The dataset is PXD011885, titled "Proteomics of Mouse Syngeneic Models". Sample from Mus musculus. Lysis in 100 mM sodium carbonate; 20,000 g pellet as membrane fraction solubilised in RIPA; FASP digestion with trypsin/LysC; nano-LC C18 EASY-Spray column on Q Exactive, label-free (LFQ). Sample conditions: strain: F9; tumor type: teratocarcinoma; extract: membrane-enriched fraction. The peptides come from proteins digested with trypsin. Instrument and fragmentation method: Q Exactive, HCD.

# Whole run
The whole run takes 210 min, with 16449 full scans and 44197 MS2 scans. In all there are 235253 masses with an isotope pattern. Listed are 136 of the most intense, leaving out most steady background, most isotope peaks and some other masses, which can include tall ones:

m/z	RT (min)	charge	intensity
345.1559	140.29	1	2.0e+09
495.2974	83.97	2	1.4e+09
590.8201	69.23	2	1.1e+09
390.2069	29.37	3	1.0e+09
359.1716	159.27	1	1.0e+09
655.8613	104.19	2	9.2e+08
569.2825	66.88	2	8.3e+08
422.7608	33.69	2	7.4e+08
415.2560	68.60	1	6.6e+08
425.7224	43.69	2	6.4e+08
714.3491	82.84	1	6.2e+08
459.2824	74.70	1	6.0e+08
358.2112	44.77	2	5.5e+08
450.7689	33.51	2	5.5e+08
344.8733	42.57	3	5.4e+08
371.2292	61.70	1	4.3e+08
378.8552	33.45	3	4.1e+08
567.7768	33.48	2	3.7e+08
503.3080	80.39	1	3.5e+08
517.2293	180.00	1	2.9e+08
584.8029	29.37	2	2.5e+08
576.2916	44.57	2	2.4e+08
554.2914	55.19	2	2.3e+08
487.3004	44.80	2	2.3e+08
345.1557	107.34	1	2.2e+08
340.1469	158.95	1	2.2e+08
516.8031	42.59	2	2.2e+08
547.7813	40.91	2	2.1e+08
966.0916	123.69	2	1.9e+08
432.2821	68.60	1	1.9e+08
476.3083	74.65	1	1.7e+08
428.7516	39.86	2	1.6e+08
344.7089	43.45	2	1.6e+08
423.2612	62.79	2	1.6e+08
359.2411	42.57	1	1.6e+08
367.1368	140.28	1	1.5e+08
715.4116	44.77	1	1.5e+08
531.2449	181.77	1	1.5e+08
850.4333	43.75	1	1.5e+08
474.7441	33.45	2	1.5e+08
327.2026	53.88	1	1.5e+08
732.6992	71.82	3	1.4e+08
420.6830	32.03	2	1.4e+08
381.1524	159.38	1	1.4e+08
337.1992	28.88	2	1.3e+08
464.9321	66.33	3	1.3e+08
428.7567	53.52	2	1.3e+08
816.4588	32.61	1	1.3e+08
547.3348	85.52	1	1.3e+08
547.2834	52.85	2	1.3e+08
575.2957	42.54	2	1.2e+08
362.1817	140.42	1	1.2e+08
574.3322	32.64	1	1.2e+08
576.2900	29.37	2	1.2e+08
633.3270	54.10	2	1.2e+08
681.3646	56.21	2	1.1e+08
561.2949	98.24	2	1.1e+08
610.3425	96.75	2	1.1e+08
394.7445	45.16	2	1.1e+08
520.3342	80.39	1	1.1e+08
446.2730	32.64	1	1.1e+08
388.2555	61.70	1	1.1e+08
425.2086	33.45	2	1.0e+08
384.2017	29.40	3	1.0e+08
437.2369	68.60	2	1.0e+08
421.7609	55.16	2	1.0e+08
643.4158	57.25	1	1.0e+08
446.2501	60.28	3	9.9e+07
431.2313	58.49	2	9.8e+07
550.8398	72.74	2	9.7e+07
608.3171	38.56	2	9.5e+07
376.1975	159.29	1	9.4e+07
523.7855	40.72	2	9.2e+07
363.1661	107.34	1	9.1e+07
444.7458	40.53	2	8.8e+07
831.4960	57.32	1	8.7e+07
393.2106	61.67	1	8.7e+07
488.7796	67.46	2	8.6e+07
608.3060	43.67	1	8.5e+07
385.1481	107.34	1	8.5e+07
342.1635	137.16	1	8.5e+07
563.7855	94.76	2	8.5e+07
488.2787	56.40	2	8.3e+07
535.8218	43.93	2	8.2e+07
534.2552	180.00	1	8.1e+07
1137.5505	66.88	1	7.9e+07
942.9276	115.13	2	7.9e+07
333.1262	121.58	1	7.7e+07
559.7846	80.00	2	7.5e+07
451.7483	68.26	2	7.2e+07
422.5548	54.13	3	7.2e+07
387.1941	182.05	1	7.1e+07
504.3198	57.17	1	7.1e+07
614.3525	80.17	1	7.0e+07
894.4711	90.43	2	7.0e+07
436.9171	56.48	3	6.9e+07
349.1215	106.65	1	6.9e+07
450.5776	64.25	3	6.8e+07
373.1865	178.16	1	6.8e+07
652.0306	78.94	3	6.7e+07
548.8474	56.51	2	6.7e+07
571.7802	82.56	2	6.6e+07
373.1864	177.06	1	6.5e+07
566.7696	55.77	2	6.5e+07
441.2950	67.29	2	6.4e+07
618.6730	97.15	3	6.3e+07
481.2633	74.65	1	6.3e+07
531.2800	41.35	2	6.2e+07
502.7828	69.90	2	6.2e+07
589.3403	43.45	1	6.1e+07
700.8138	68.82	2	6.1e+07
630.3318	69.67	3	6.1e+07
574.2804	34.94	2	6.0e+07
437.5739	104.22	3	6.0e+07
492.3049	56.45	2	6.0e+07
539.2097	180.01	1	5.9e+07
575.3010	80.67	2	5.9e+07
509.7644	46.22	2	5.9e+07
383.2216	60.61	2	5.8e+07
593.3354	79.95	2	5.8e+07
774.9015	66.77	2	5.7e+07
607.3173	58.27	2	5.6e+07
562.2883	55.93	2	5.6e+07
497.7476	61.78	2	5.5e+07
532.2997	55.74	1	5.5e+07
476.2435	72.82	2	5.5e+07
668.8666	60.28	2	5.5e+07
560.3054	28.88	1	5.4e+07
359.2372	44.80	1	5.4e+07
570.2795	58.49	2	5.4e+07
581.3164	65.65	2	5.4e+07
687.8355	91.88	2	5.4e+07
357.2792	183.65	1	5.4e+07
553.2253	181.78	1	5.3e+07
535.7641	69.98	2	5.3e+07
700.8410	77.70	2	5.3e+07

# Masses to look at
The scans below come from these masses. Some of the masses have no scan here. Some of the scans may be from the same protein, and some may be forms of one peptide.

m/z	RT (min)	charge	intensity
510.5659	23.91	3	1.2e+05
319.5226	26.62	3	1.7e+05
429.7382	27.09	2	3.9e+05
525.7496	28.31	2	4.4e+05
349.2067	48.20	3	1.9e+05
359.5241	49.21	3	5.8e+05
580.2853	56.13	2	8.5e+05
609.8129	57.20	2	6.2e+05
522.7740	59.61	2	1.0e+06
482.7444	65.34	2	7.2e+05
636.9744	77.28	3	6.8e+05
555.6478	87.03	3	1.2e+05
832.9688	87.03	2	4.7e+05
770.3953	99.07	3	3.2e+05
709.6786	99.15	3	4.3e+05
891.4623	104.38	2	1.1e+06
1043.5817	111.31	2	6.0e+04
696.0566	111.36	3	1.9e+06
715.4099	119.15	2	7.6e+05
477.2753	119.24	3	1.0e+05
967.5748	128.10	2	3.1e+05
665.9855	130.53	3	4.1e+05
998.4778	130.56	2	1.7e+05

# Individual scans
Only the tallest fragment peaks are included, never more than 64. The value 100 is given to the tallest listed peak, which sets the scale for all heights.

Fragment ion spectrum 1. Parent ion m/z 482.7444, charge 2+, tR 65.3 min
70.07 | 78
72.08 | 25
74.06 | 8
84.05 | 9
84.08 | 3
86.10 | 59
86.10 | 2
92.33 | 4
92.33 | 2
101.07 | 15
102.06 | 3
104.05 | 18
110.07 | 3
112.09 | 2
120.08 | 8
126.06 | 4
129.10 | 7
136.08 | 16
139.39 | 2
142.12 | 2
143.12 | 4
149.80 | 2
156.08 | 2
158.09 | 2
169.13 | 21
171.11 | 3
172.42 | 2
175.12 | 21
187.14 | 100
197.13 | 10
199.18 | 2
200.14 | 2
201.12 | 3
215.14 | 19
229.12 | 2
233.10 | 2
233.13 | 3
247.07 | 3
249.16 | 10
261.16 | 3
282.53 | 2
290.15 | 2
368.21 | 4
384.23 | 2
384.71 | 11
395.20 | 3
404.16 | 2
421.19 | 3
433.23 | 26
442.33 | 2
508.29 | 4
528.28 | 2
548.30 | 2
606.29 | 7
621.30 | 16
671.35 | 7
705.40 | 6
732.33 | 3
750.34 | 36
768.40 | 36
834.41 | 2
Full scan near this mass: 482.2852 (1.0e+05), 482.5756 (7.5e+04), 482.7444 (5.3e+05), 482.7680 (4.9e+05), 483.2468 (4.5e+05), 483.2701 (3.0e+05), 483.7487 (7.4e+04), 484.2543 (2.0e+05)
Marked peaks: y(1) at 175.12; y(2) at 290.15; y(3) at 421.19; y(5) at 621.30; y(6) at 750.34; b(2) at 215.14; y(1)-NH3 at 158.09; y(3)-NH3 at 404.16; y(6)-H2O at 732.33; b(2)-H2O at 197.13; a(1) at 74.06; a(2) at 187.14; SL internal at 201.12; MD internal at 247.07; immonium E-H2O at 84.05; immonium L/I at 86.10; immonium E at 102.06; immonium M at 104.05; immonium R-NH3 at 112.09
Putative peptide: TIESLMDR, near certain, 99%

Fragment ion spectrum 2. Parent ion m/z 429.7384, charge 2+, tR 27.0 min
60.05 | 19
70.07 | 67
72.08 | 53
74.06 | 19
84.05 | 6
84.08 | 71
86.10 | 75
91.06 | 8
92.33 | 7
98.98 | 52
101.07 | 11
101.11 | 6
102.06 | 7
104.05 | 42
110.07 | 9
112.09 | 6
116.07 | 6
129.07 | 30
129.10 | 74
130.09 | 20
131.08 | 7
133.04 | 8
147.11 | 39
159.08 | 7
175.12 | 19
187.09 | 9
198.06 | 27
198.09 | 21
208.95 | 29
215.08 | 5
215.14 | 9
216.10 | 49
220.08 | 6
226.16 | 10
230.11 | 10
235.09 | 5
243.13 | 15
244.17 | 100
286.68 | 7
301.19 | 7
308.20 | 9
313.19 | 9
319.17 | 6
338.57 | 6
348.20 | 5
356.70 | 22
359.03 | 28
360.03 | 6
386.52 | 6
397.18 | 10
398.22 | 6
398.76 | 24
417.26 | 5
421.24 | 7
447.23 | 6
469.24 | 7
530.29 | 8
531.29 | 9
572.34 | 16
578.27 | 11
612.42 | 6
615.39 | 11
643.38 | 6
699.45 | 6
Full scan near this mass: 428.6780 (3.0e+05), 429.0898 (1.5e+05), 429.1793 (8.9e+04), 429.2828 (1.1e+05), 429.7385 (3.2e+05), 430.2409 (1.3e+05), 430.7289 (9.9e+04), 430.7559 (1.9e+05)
Marked peaks: y(1) at 147.11; y(2) at 244.17; y(6) at 572.34; y(6)++ at 286.68; y(7) at 643.38; b(2) at 129.07; b(3) at 216.10; y(1)-H2O at 129.10; y(1)-NH3 at 130.09; y(2)-H2O at 226.16; y(7)-H2O++ at 313.19; y(8)-H2O++ at 356.70; b(3)-H2O at 198.09; a(2) at 101.07; ATG internal at 230.11; immonium S at 60.05; immonium P at 70.07; immonium V at 72.08; immonium T at 74.06; immonium K-NH3 at 84.08; immonium K at 101.11
Putative peptide: AGSATGAVPK, near certain, 98%

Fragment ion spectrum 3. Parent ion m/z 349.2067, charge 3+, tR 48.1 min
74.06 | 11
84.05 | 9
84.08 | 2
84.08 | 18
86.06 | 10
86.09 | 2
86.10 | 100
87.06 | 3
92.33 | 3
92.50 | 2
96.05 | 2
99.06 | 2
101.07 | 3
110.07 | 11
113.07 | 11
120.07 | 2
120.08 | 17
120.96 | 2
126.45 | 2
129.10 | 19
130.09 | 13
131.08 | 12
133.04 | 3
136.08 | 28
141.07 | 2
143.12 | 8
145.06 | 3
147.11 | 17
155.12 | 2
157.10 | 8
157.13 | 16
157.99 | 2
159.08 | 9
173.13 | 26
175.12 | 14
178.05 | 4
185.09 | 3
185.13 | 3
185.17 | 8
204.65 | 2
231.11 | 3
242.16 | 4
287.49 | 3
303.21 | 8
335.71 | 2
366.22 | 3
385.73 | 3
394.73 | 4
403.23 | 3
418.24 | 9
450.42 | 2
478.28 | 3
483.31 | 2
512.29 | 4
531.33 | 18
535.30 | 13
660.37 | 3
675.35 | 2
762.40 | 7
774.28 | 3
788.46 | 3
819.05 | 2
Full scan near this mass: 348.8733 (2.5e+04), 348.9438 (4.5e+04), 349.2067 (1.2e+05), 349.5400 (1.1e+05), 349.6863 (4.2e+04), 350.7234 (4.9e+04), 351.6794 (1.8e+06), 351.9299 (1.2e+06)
Marked peaks: y(1) at 147.11; y(1)++ at 74.06; y(2) at 303.21; y(3) at 418.24; y(4) at 531.33; y(6)++ at 366.22; y(7) at 788.46; y(7)++ at 394.73; b(2) at 159.08; y(1)-H2O at 129.10; y(1)-NH3 at 130.09; y(7)-H2O++ at 385.73; b(2)-H2O at 141.07; a(2) at 131.08; GS internal at 145.06; VG internal at 157.10; immonium K-NH3 at 84.08; immonium L/I at 86.10
Putative peptide: GTVGSILDRK, near certain, 99%

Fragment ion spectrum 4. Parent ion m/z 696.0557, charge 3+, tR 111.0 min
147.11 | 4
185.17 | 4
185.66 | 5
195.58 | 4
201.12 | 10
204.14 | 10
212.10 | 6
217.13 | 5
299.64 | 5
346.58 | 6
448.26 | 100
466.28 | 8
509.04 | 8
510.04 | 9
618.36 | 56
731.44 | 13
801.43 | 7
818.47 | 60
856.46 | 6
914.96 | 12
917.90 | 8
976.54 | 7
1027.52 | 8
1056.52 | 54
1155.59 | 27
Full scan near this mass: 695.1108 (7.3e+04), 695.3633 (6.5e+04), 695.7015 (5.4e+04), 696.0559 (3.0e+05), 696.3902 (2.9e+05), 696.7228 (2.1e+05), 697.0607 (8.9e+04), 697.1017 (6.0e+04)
Marked peaks: y(1) at 147.11; y(2) at 204.14; y(4) at 448.26; y(6) at 618.36; y(7) at 731.44; y(8) at 818.47; y(9)++ at 466.28; b(10) at 1056.52; b(11) at 1155.59; VT internal at 201.12
Putative peptide: KLPSDVTEGEVISLGLPFGK, very likely, 90%

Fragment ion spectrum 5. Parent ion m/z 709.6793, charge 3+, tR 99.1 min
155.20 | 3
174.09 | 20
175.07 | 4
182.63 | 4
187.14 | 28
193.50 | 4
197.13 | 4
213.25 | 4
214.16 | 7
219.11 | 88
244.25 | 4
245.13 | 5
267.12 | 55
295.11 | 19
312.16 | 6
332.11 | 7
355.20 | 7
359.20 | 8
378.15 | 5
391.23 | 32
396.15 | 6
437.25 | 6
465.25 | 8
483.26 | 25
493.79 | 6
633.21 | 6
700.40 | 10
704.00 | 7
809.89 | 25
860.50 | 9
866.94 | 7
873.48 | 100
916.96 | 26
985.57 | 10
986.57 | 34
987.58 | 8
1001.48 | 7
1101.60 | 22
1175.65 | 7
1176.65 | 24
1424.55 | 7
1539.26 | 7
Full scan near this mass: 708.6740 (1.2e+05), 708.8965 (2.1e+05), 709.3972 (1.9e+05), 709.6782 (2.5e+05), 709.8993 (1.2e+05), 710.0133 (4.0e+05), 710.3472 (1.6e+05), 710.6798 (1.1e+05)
Marked peaks: y(3) at 391.23; y(7) at 873.48; y(7)++ at 437.25; y(8) at 986.57; y(8)++ at 493.79; y(9) at 1101.60; y(13)++ at 809.89; y(15)++ at 916.96; b(2) at 295.11; b(3) at 396.15; b(3)-H2O at 378.15; a(2) at 267.12; prec-NH3+++ at 704.00; PF internal at 245.13; SDE internal at 332.11; PEK internal at 355.20; PEKQ internal at 483.26
Putative peptide: YMTISDEWDIPEKQPFK, very likely, 90%

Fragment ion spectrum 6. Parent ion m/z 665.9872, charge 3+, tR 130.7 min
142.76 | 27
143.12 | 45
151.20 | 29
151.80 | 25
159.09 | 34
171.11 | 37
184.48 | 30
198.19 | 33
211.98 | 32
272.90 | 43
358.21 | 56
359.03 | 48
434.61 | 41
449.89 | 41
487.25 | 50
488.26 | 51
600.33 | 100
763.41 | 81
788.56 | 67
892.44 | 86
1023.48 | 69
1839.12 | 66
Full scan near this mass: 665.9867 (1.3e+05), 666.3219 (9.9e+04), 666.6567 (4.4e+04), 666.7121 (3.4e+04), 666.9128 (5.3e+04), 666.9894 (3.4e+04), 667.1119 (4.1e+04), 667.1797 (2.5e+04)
Marked peaks: y(3) at 358.21; y(4) at 487.25; y(5) at 600.33; y(6) at 763.41; y(7) at 892.44; y(8) at 1023.48; b(2) at 171.11; a(2) at 143.12; immonium W at 159.09
Putative peptide: GITWGEDTLMEYLENPK, very likely, 90%

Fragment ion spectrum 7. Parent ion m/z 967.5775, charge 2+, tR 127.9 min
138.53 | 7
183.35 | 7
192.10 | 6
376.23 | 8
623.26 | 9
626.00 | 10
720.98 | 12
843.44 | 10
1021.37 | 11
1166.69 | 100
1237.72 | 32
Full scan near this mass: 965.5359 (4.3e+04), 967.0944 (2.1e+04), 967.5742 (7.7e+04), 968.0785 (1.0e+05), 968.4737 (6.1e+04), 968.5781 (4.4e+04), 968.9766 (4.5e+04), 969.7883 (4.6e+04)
Marked peaks: no assignments
Putative peptide: no peptide assigned

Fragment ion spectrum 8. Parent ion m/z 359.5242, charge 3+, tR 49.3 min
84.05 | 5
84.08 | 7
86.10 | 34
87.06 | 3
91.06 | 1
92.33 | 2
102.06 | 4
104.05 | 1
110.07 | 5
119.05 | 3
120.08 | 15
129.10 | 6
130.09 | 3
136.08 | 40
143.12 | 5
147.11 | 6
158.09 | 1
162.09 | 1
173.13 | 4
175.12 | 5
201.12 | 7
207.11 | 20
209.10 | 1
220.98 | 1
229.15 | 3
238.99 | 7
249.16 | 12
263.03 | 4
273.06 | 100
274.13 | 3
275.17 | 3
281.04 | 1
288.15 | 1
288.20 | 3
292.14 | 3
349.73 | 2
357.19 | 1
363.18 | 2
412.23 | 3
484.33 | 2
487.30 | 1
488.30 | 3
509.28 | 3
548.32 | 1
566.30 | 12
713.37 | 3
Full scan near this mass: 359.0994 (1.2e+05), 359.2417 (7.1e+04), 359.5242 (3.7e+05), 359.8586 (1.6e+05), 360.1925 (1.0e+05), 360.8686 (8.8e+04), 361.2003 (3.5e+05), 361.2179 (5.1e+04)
Marked peaks: y(1) at 147.11; y(3) at 275.17; y(4) at 412.23; y(5) at 509.28; y(6) at 566.30; y(7) at 713.37; y(7)++ at 357.19; y(1)-H2O at 129.10; y(1)-NH3 at 130.09; a(2) at 249.16; GPH internal at 292.14; GPHA internal at 363.18; immonium K-NH3 at 84.08; immonium L/I at 86.10; immonium H at 110.07; immonium F at 120.08; immonium Y at 136.08
Putative peptide: YISFGPHAGK, very likely, 95%

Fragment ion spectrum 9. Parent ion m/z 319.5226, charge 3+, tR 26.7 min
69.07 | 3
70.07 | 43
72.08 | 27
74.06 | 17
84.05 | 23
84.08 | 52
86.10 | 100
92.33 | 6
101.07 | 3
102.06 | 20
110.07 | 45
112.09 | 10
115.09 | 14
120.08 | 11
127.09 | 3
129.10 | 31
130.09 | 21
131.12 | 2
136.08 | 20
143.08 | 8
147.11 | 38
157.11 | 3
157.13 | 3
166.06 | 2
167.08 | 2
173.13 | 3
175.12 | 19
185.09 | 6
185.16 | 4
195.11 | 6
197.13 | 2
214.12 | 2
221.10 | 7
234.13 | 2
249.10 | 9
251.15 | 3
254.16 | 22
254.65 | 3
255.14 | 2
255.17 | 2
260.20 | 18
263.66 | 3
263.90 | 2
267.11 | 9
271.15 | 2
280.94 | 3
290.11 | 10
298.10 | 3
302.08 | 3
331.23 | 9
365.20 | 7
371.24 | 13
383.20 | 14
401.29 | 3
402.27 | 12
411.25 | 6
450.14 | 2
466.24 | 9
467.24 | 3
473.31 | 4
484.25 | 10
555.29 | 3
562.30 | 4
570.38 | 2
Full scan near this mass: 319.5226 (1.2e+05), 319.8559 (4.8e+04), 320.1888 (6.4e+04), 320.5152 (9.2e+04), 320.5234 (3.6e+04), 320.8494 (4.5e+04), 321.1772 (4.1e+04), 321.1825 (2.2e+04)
Marked peaks: y(1) at 147.11; y(1)++ at 74.06; y(2) at 260.20; y(3) at 331.23; y(4) at 402.27; y(5) at 473.31; b(2) at 254.16; b(3) at 383.20; b(4) at 484.25; b(5) at 555.29; y(1)-H2O at 129.10; y(1)-NH3 at 130.09; b(3)-H2O at 365.20; b(4)-H2O at 466.24; AA-CO internal at 115.09; AA internal at 143.08; AAA internal at 214.12; immonium P at 70.07; immonium E-H2O at 84.05; immonium K-NH3 at 84.08; immonium L/I at 86.10; immonium E at 102.06; immonium R-NH3 at 112.09
Putative peptide: RPETAAALK, near certain, 99%

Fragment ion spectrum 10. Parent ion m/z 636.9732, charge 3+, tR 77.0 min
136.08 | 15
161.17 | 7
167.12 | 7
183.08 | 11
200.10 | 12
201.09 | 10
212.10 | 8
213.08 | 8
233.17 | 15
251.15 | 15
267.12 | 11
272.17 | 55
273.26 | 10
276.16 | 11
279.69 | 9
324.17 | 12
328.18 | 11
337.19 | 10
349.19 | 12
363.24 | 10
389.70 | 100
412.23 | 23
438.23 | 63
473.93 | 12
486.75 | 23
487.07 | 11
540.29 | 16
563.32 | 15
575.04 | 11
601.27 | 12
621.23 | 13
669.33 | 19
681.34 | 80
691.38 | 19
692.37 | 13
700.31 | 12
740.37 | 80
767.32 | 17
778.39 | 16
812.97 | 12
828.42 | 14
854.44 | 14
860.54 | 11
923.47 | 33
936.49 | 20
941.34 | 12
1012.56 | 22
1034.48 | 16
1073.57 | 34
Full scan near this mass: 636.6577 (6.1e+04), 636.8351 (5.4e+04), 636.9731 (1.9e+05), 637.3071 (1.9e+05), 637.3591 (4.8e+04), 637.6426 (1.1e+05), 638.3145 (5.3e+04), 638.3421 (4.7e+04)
Marked peaks: y(8) at 1034.48; b(7) at 778.39; immonium Y at 136.08
Putative peptide: IDVYGMVPPDFC(+57.02)RDPK, toss-up, 60%

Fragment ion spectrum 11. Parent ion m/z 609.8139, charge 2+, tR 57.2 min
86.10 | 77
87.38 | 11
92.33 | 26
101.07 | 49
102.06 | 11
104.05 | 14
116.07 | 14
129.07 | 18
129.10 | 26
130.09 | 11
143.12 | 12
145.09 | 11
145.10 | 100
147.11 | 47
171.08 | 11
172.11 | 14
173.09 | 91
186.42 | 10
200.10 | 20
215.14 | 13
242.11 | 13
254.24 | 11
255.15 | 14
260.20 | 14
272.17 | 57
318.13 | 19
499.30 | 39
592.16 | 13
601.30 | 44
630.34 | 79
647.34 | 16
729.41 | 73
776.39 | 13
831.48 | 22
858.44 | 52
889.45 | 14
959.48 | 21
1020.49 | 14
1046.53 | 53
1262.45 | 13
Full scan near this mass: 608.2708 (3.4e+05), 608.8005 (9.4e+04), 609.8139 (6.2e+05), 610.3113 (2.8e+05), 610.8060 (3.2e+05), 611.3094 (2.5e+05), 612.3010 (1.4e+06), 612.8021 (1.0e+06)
Marked peaks: y(2) at 272.17; y(4) at 499.30; y(5) at 630.34; y(6) at 729.41; y(7) at 858.44; y(9) at 1046.53; b(2) at 173.09; y(2)-NH3 at 255.15; b(3)-H2O at 242.11; a(2) at 145.10; prec-NH3++ at 601.30; STE internal at 318.13; immonium Q at 101.07; immonium E at 102.06; immonium M at 104.05
Putative peptide: TASTEVMQVPR, near certain, 99%

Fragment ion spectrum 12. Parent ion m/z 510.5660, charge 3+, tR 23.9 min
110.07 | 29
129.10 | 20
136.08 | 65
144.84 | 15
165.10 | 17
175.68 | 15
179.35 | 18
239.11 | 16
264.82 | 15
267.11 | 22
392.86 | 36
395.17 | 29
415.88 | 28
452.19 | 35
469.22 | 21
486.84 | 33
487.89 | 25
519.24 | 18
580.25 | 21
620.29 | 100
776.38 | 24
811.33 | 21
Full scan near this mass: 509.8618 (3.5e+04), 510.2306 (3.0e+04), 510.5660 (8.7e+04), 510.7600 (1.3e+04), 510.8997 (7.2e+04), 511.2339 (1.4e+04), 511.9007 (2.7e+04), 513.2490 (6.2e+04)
Marked peaks: y(4) at 519.24; y(5) at 620.29; y(7) at 776.38; b(2) at 267.11; b(4) at 395.17; b(5) at 452.19; b(6) at 580.25; b(9) at 811.33; y(1)-H2O at 129.10; a(2) at 239.11; immonium H at 110.07
Putative peptide: HEGAGQSSGVTDQEK, near certain, 99%

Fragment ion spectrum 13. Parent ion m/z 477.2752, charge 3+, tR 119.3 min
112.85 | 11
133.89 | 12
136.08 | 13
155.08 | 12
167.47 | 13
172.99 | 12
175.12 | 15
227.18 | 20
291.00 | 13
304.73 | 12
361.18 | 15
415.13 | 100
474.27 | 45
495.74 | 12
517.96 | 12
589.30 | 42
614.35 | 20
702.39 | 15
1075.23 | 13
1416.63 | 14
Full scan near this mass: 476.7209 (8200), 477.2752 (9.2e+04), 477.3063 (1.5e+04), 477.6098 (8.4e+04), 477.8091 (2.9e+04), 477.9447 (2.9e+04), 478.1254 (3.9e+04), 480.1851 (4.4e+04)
Marked peaks: y(1) at 175.12; y(3) at 361.18; y(4) at 474.27; y(5) at 589.30; y(6) at 702.39; immonium Y at 136.08
Putative peptide: LGPVVYVLDLADR, very likely, 90%

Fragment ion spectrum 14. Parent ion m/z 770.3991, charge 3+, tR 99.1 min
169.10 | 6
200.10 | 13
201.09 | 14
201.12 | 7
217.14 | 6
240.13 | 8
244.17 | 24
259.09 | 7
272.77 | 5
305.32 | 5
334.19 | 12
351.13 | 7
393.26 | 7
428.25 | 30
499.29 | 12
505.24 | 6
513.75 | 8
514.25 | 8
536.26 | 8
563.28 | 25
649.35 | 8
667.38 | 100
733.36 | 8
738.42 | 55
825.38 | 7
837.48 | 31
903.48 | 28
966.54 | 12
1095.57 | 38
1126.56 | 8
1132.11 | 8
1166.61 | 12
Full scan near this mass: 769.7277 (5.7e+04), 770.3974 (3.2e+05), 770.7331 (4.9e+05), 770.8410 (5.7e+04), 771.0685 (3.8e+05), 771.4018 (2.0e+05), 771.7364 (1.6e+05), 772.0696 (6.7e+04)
Marked peaks: y(2) at 244.17; y(4) at 428.25; y(5) at 499.29; y(7) at 667.38; y(7)++ at 334.19; y(8) at 738.42; y(9) at 837.48; y(10) at 966.54; y(11) at 1095.57; y(12) at 1166.61; b(2) at 200.10; b(9)-NH3 at 825.38; AP internal at 169.10; EA internal at 201.09; TV internal at 201.12; APA internal at 240.13; EE internal at 259.09
Putative peptide: AQGEASNLATTVAEEVAPAAPSPK, very likely, 90%

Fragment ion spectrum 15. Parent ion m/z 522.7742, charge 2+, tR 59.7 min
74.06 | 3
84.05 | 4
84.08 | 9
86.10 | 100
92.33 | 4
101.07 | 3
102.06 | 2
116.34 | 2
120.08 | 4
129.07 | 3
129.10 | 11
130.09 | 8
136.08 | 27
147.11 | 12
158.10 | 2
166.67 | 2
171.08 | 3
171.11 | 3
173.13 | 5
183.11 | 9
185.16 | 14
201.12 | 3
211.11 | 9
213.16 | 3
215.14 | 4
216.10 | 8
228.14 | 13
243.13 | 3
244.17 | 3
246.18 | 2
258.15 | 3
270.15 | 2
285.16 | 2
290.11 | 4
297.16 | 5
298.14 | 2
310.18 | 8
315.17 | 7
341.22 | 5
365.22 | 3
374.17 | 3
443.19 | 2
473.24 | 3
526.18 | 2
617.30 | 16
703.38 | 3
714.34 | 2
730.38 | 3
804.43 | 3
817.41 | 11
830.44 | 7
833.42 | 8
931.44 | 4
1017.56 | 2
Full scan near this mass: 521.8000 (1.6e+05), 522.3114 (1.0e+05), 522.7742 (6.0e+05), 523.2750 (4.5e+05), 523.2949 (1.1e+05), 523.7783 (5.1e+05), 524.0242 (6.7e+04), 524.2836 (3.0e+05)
Marked peaks: y(1) at 147.11; y(2) at 310.18; y(3) at 473.24; y(5) at 617.30; y(6) at 730.38; y(7) at 817.41; b(2) at 228.14; b(3) at 315.17; y(1)-H2O at 129.10; y(1)-NH3 at 130.09; b(2)-NH3 at 211.11; b(3)-H2O at 297.16; b(3)-NH3 at 298.14; IG internal at 171.11; SI-CO internal at 173.13; SI-H2O internal at 183.11; SI internal at 201.12; SIG internal at 258.15; immonium K-NH3 at 84.08; immonium L/I at 86.10; immonium Y at 136.08
Putative peptide: LNSIGSYYK, near certain, 99%

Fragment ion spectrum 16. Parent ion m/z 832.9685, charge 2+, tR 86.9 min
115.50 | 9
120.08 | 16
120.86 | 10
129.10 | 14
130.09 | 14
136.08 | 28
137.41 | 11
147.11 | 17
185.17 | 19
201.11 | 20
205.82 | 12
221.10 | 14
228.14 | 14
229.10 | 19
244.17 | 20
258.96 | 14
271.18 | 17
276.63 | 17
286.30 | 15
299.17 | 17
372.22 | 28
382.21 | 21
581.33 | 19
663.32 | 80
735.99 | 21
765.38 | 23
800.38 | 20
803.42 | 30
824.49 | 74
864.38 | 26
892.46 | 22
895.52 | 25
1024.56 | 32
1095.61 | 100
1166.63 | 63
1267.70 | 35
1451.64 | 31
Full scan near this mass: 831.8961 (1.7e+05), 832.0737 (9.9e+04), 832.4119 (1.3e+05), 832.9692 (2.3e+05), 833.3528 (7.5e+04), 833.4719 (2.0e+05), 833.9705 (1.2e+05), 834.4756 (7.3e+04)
Marked peaks: y(1) at 147.11; y(2) at 244.17; y(4) at 372.22; y(8) at 824.49; y(9) at 895.52; y(10) at 1024.56; y(11) at 1095.61; y(12) at 1166.63; y(13) at 1267.70; b(3) at 228.14; y(1)-H2O at 129.10; y(1)-NH3 at 130.09; AGGL internal at 299.17
Putative peptide: VAGGLTAAEAPEIIGAPK, near certain, 99%

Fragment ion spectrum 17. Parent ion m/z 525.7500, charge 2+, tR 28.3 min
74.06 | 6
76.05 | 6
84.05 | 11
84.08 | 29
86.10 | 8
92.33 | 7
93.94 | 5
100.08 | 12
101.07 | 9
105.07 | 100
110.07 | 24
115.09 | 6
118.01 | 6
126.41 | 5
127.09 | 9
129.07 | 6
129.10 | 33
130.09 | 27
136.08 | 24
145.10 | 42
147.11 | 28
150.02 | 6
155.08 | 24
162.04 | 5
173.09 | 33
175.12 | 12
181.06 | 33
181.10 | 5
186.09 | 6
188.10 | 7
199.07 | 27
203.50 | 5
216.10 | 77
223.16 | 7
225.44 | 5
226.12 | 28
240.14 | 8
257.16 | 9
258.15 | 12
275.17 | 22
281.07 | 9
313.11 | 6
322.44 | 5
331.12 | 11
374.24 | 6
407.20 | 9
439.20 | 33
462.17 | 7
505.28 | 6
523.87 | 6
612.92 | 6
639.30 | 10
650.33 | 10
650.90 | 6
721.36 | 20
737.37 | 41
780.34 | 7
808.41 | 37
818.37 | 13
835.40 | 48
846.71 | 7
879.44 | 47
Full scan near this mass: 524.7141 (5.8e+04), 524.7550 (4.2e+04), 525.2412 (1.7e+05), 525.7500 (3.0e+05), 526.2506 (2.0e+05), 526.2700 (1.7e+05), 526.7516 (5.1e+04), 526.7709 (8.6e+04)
Marked peaks: y(1) at 147.11; y(2) at 275.17; y(3) at 374.24; y(4) at 505.28; y(6) at 721.36; y(7) at 835.40; b(2) at 216.10; y(1)-H2O at 129.10; y(1)-NH3 at 130.09; y(2)-H2O at 257.16; y(2)-NH3 at 258.15; y(7)-NH3 at 818.37; b(2)-NH3 at 199.07; b(3)-NH3 at 313.11; a(2) at 188.10; NTD internal at 331.12; NTDM internal at 462.17; immonium T at 74.06; immonium Q-NH3 at 84.05; immonium K-NH3 at 84.08; immonium Q at 101.07
Putative peptide: SQNTDMVQK, near certain, 99%

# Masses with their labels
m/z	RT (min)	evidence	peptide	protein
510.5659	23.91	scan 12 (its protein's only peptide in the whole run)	HEGAGQSSGVTDQEK	Cnot10 (rests on one peptide)
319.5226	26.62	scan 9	RPETAAALK	Mrps6
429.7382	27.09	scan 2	AGSATGAVPK	Armcx2
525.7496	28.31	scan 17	SQNTDMVQK	Clint1
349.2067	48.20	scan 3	GTVGSILDRK	Abce1
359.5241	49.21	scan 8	YISFGPHAGK	Rpl14
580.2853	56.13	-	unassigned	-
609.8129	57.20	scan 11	TASTEVMQVPR	Armcx2
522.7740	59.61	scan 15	LNSIGSYYK	Dhcr24
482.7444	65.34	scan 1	TIESLMDR	Mrps6
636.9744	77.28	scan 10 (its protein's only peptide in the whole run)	IDVYGMVPPDFC(+57.02)RDPK (uncertain)	St6galnac5, if the peptide is right (rests on one peptide)
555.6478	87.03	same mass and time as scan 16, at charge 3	VAGGLTAAEAPEIIGAPK	Armcx2
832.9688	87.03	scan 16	VAGGLTAAEAPEIIGAPK	Armcx2
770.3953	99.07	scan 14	AQGEASNLATTVAEEVAPAAPSPK	Armcx2
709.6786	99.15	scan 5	YMTISDEWDIPEKQPFK	Eif3b
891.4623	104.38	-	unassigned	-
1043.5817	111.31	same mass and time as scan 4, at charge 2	KLPSDVTEGEVISLGLPFGK	Ptbp1
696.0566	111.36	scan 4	KLPSDVTEGEVISLGLPFGK	Ptbp1
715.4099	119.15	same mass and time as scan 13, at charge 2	LGPVVYVLDLADR	Marchf5
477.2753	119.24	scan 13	LGPVVYVLDLADR	Marchf5
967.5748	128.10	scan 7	unassigned	-
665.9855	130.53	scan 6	GITWGEDTLMEYLENPK	Cycs
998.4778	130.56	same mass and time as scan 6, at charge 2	GITWGEDTLMEYLENPK	Cycs

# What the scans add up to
- Scans 1 and 9: 2 peptides of Small ribosomal subunit protein bS6m (Mrps6, P58064). These scans cover residues 15-23 and 25-32 of its 125 residues.
- Scans 2, 11, 14 and 16: 4 peptides of Armadillo repeat-containing X-linked protein 2 (Armcx2, Q6A058). These scans cover residues 83-106, 145-162, 351-361 and 422-431 of its 784 residues.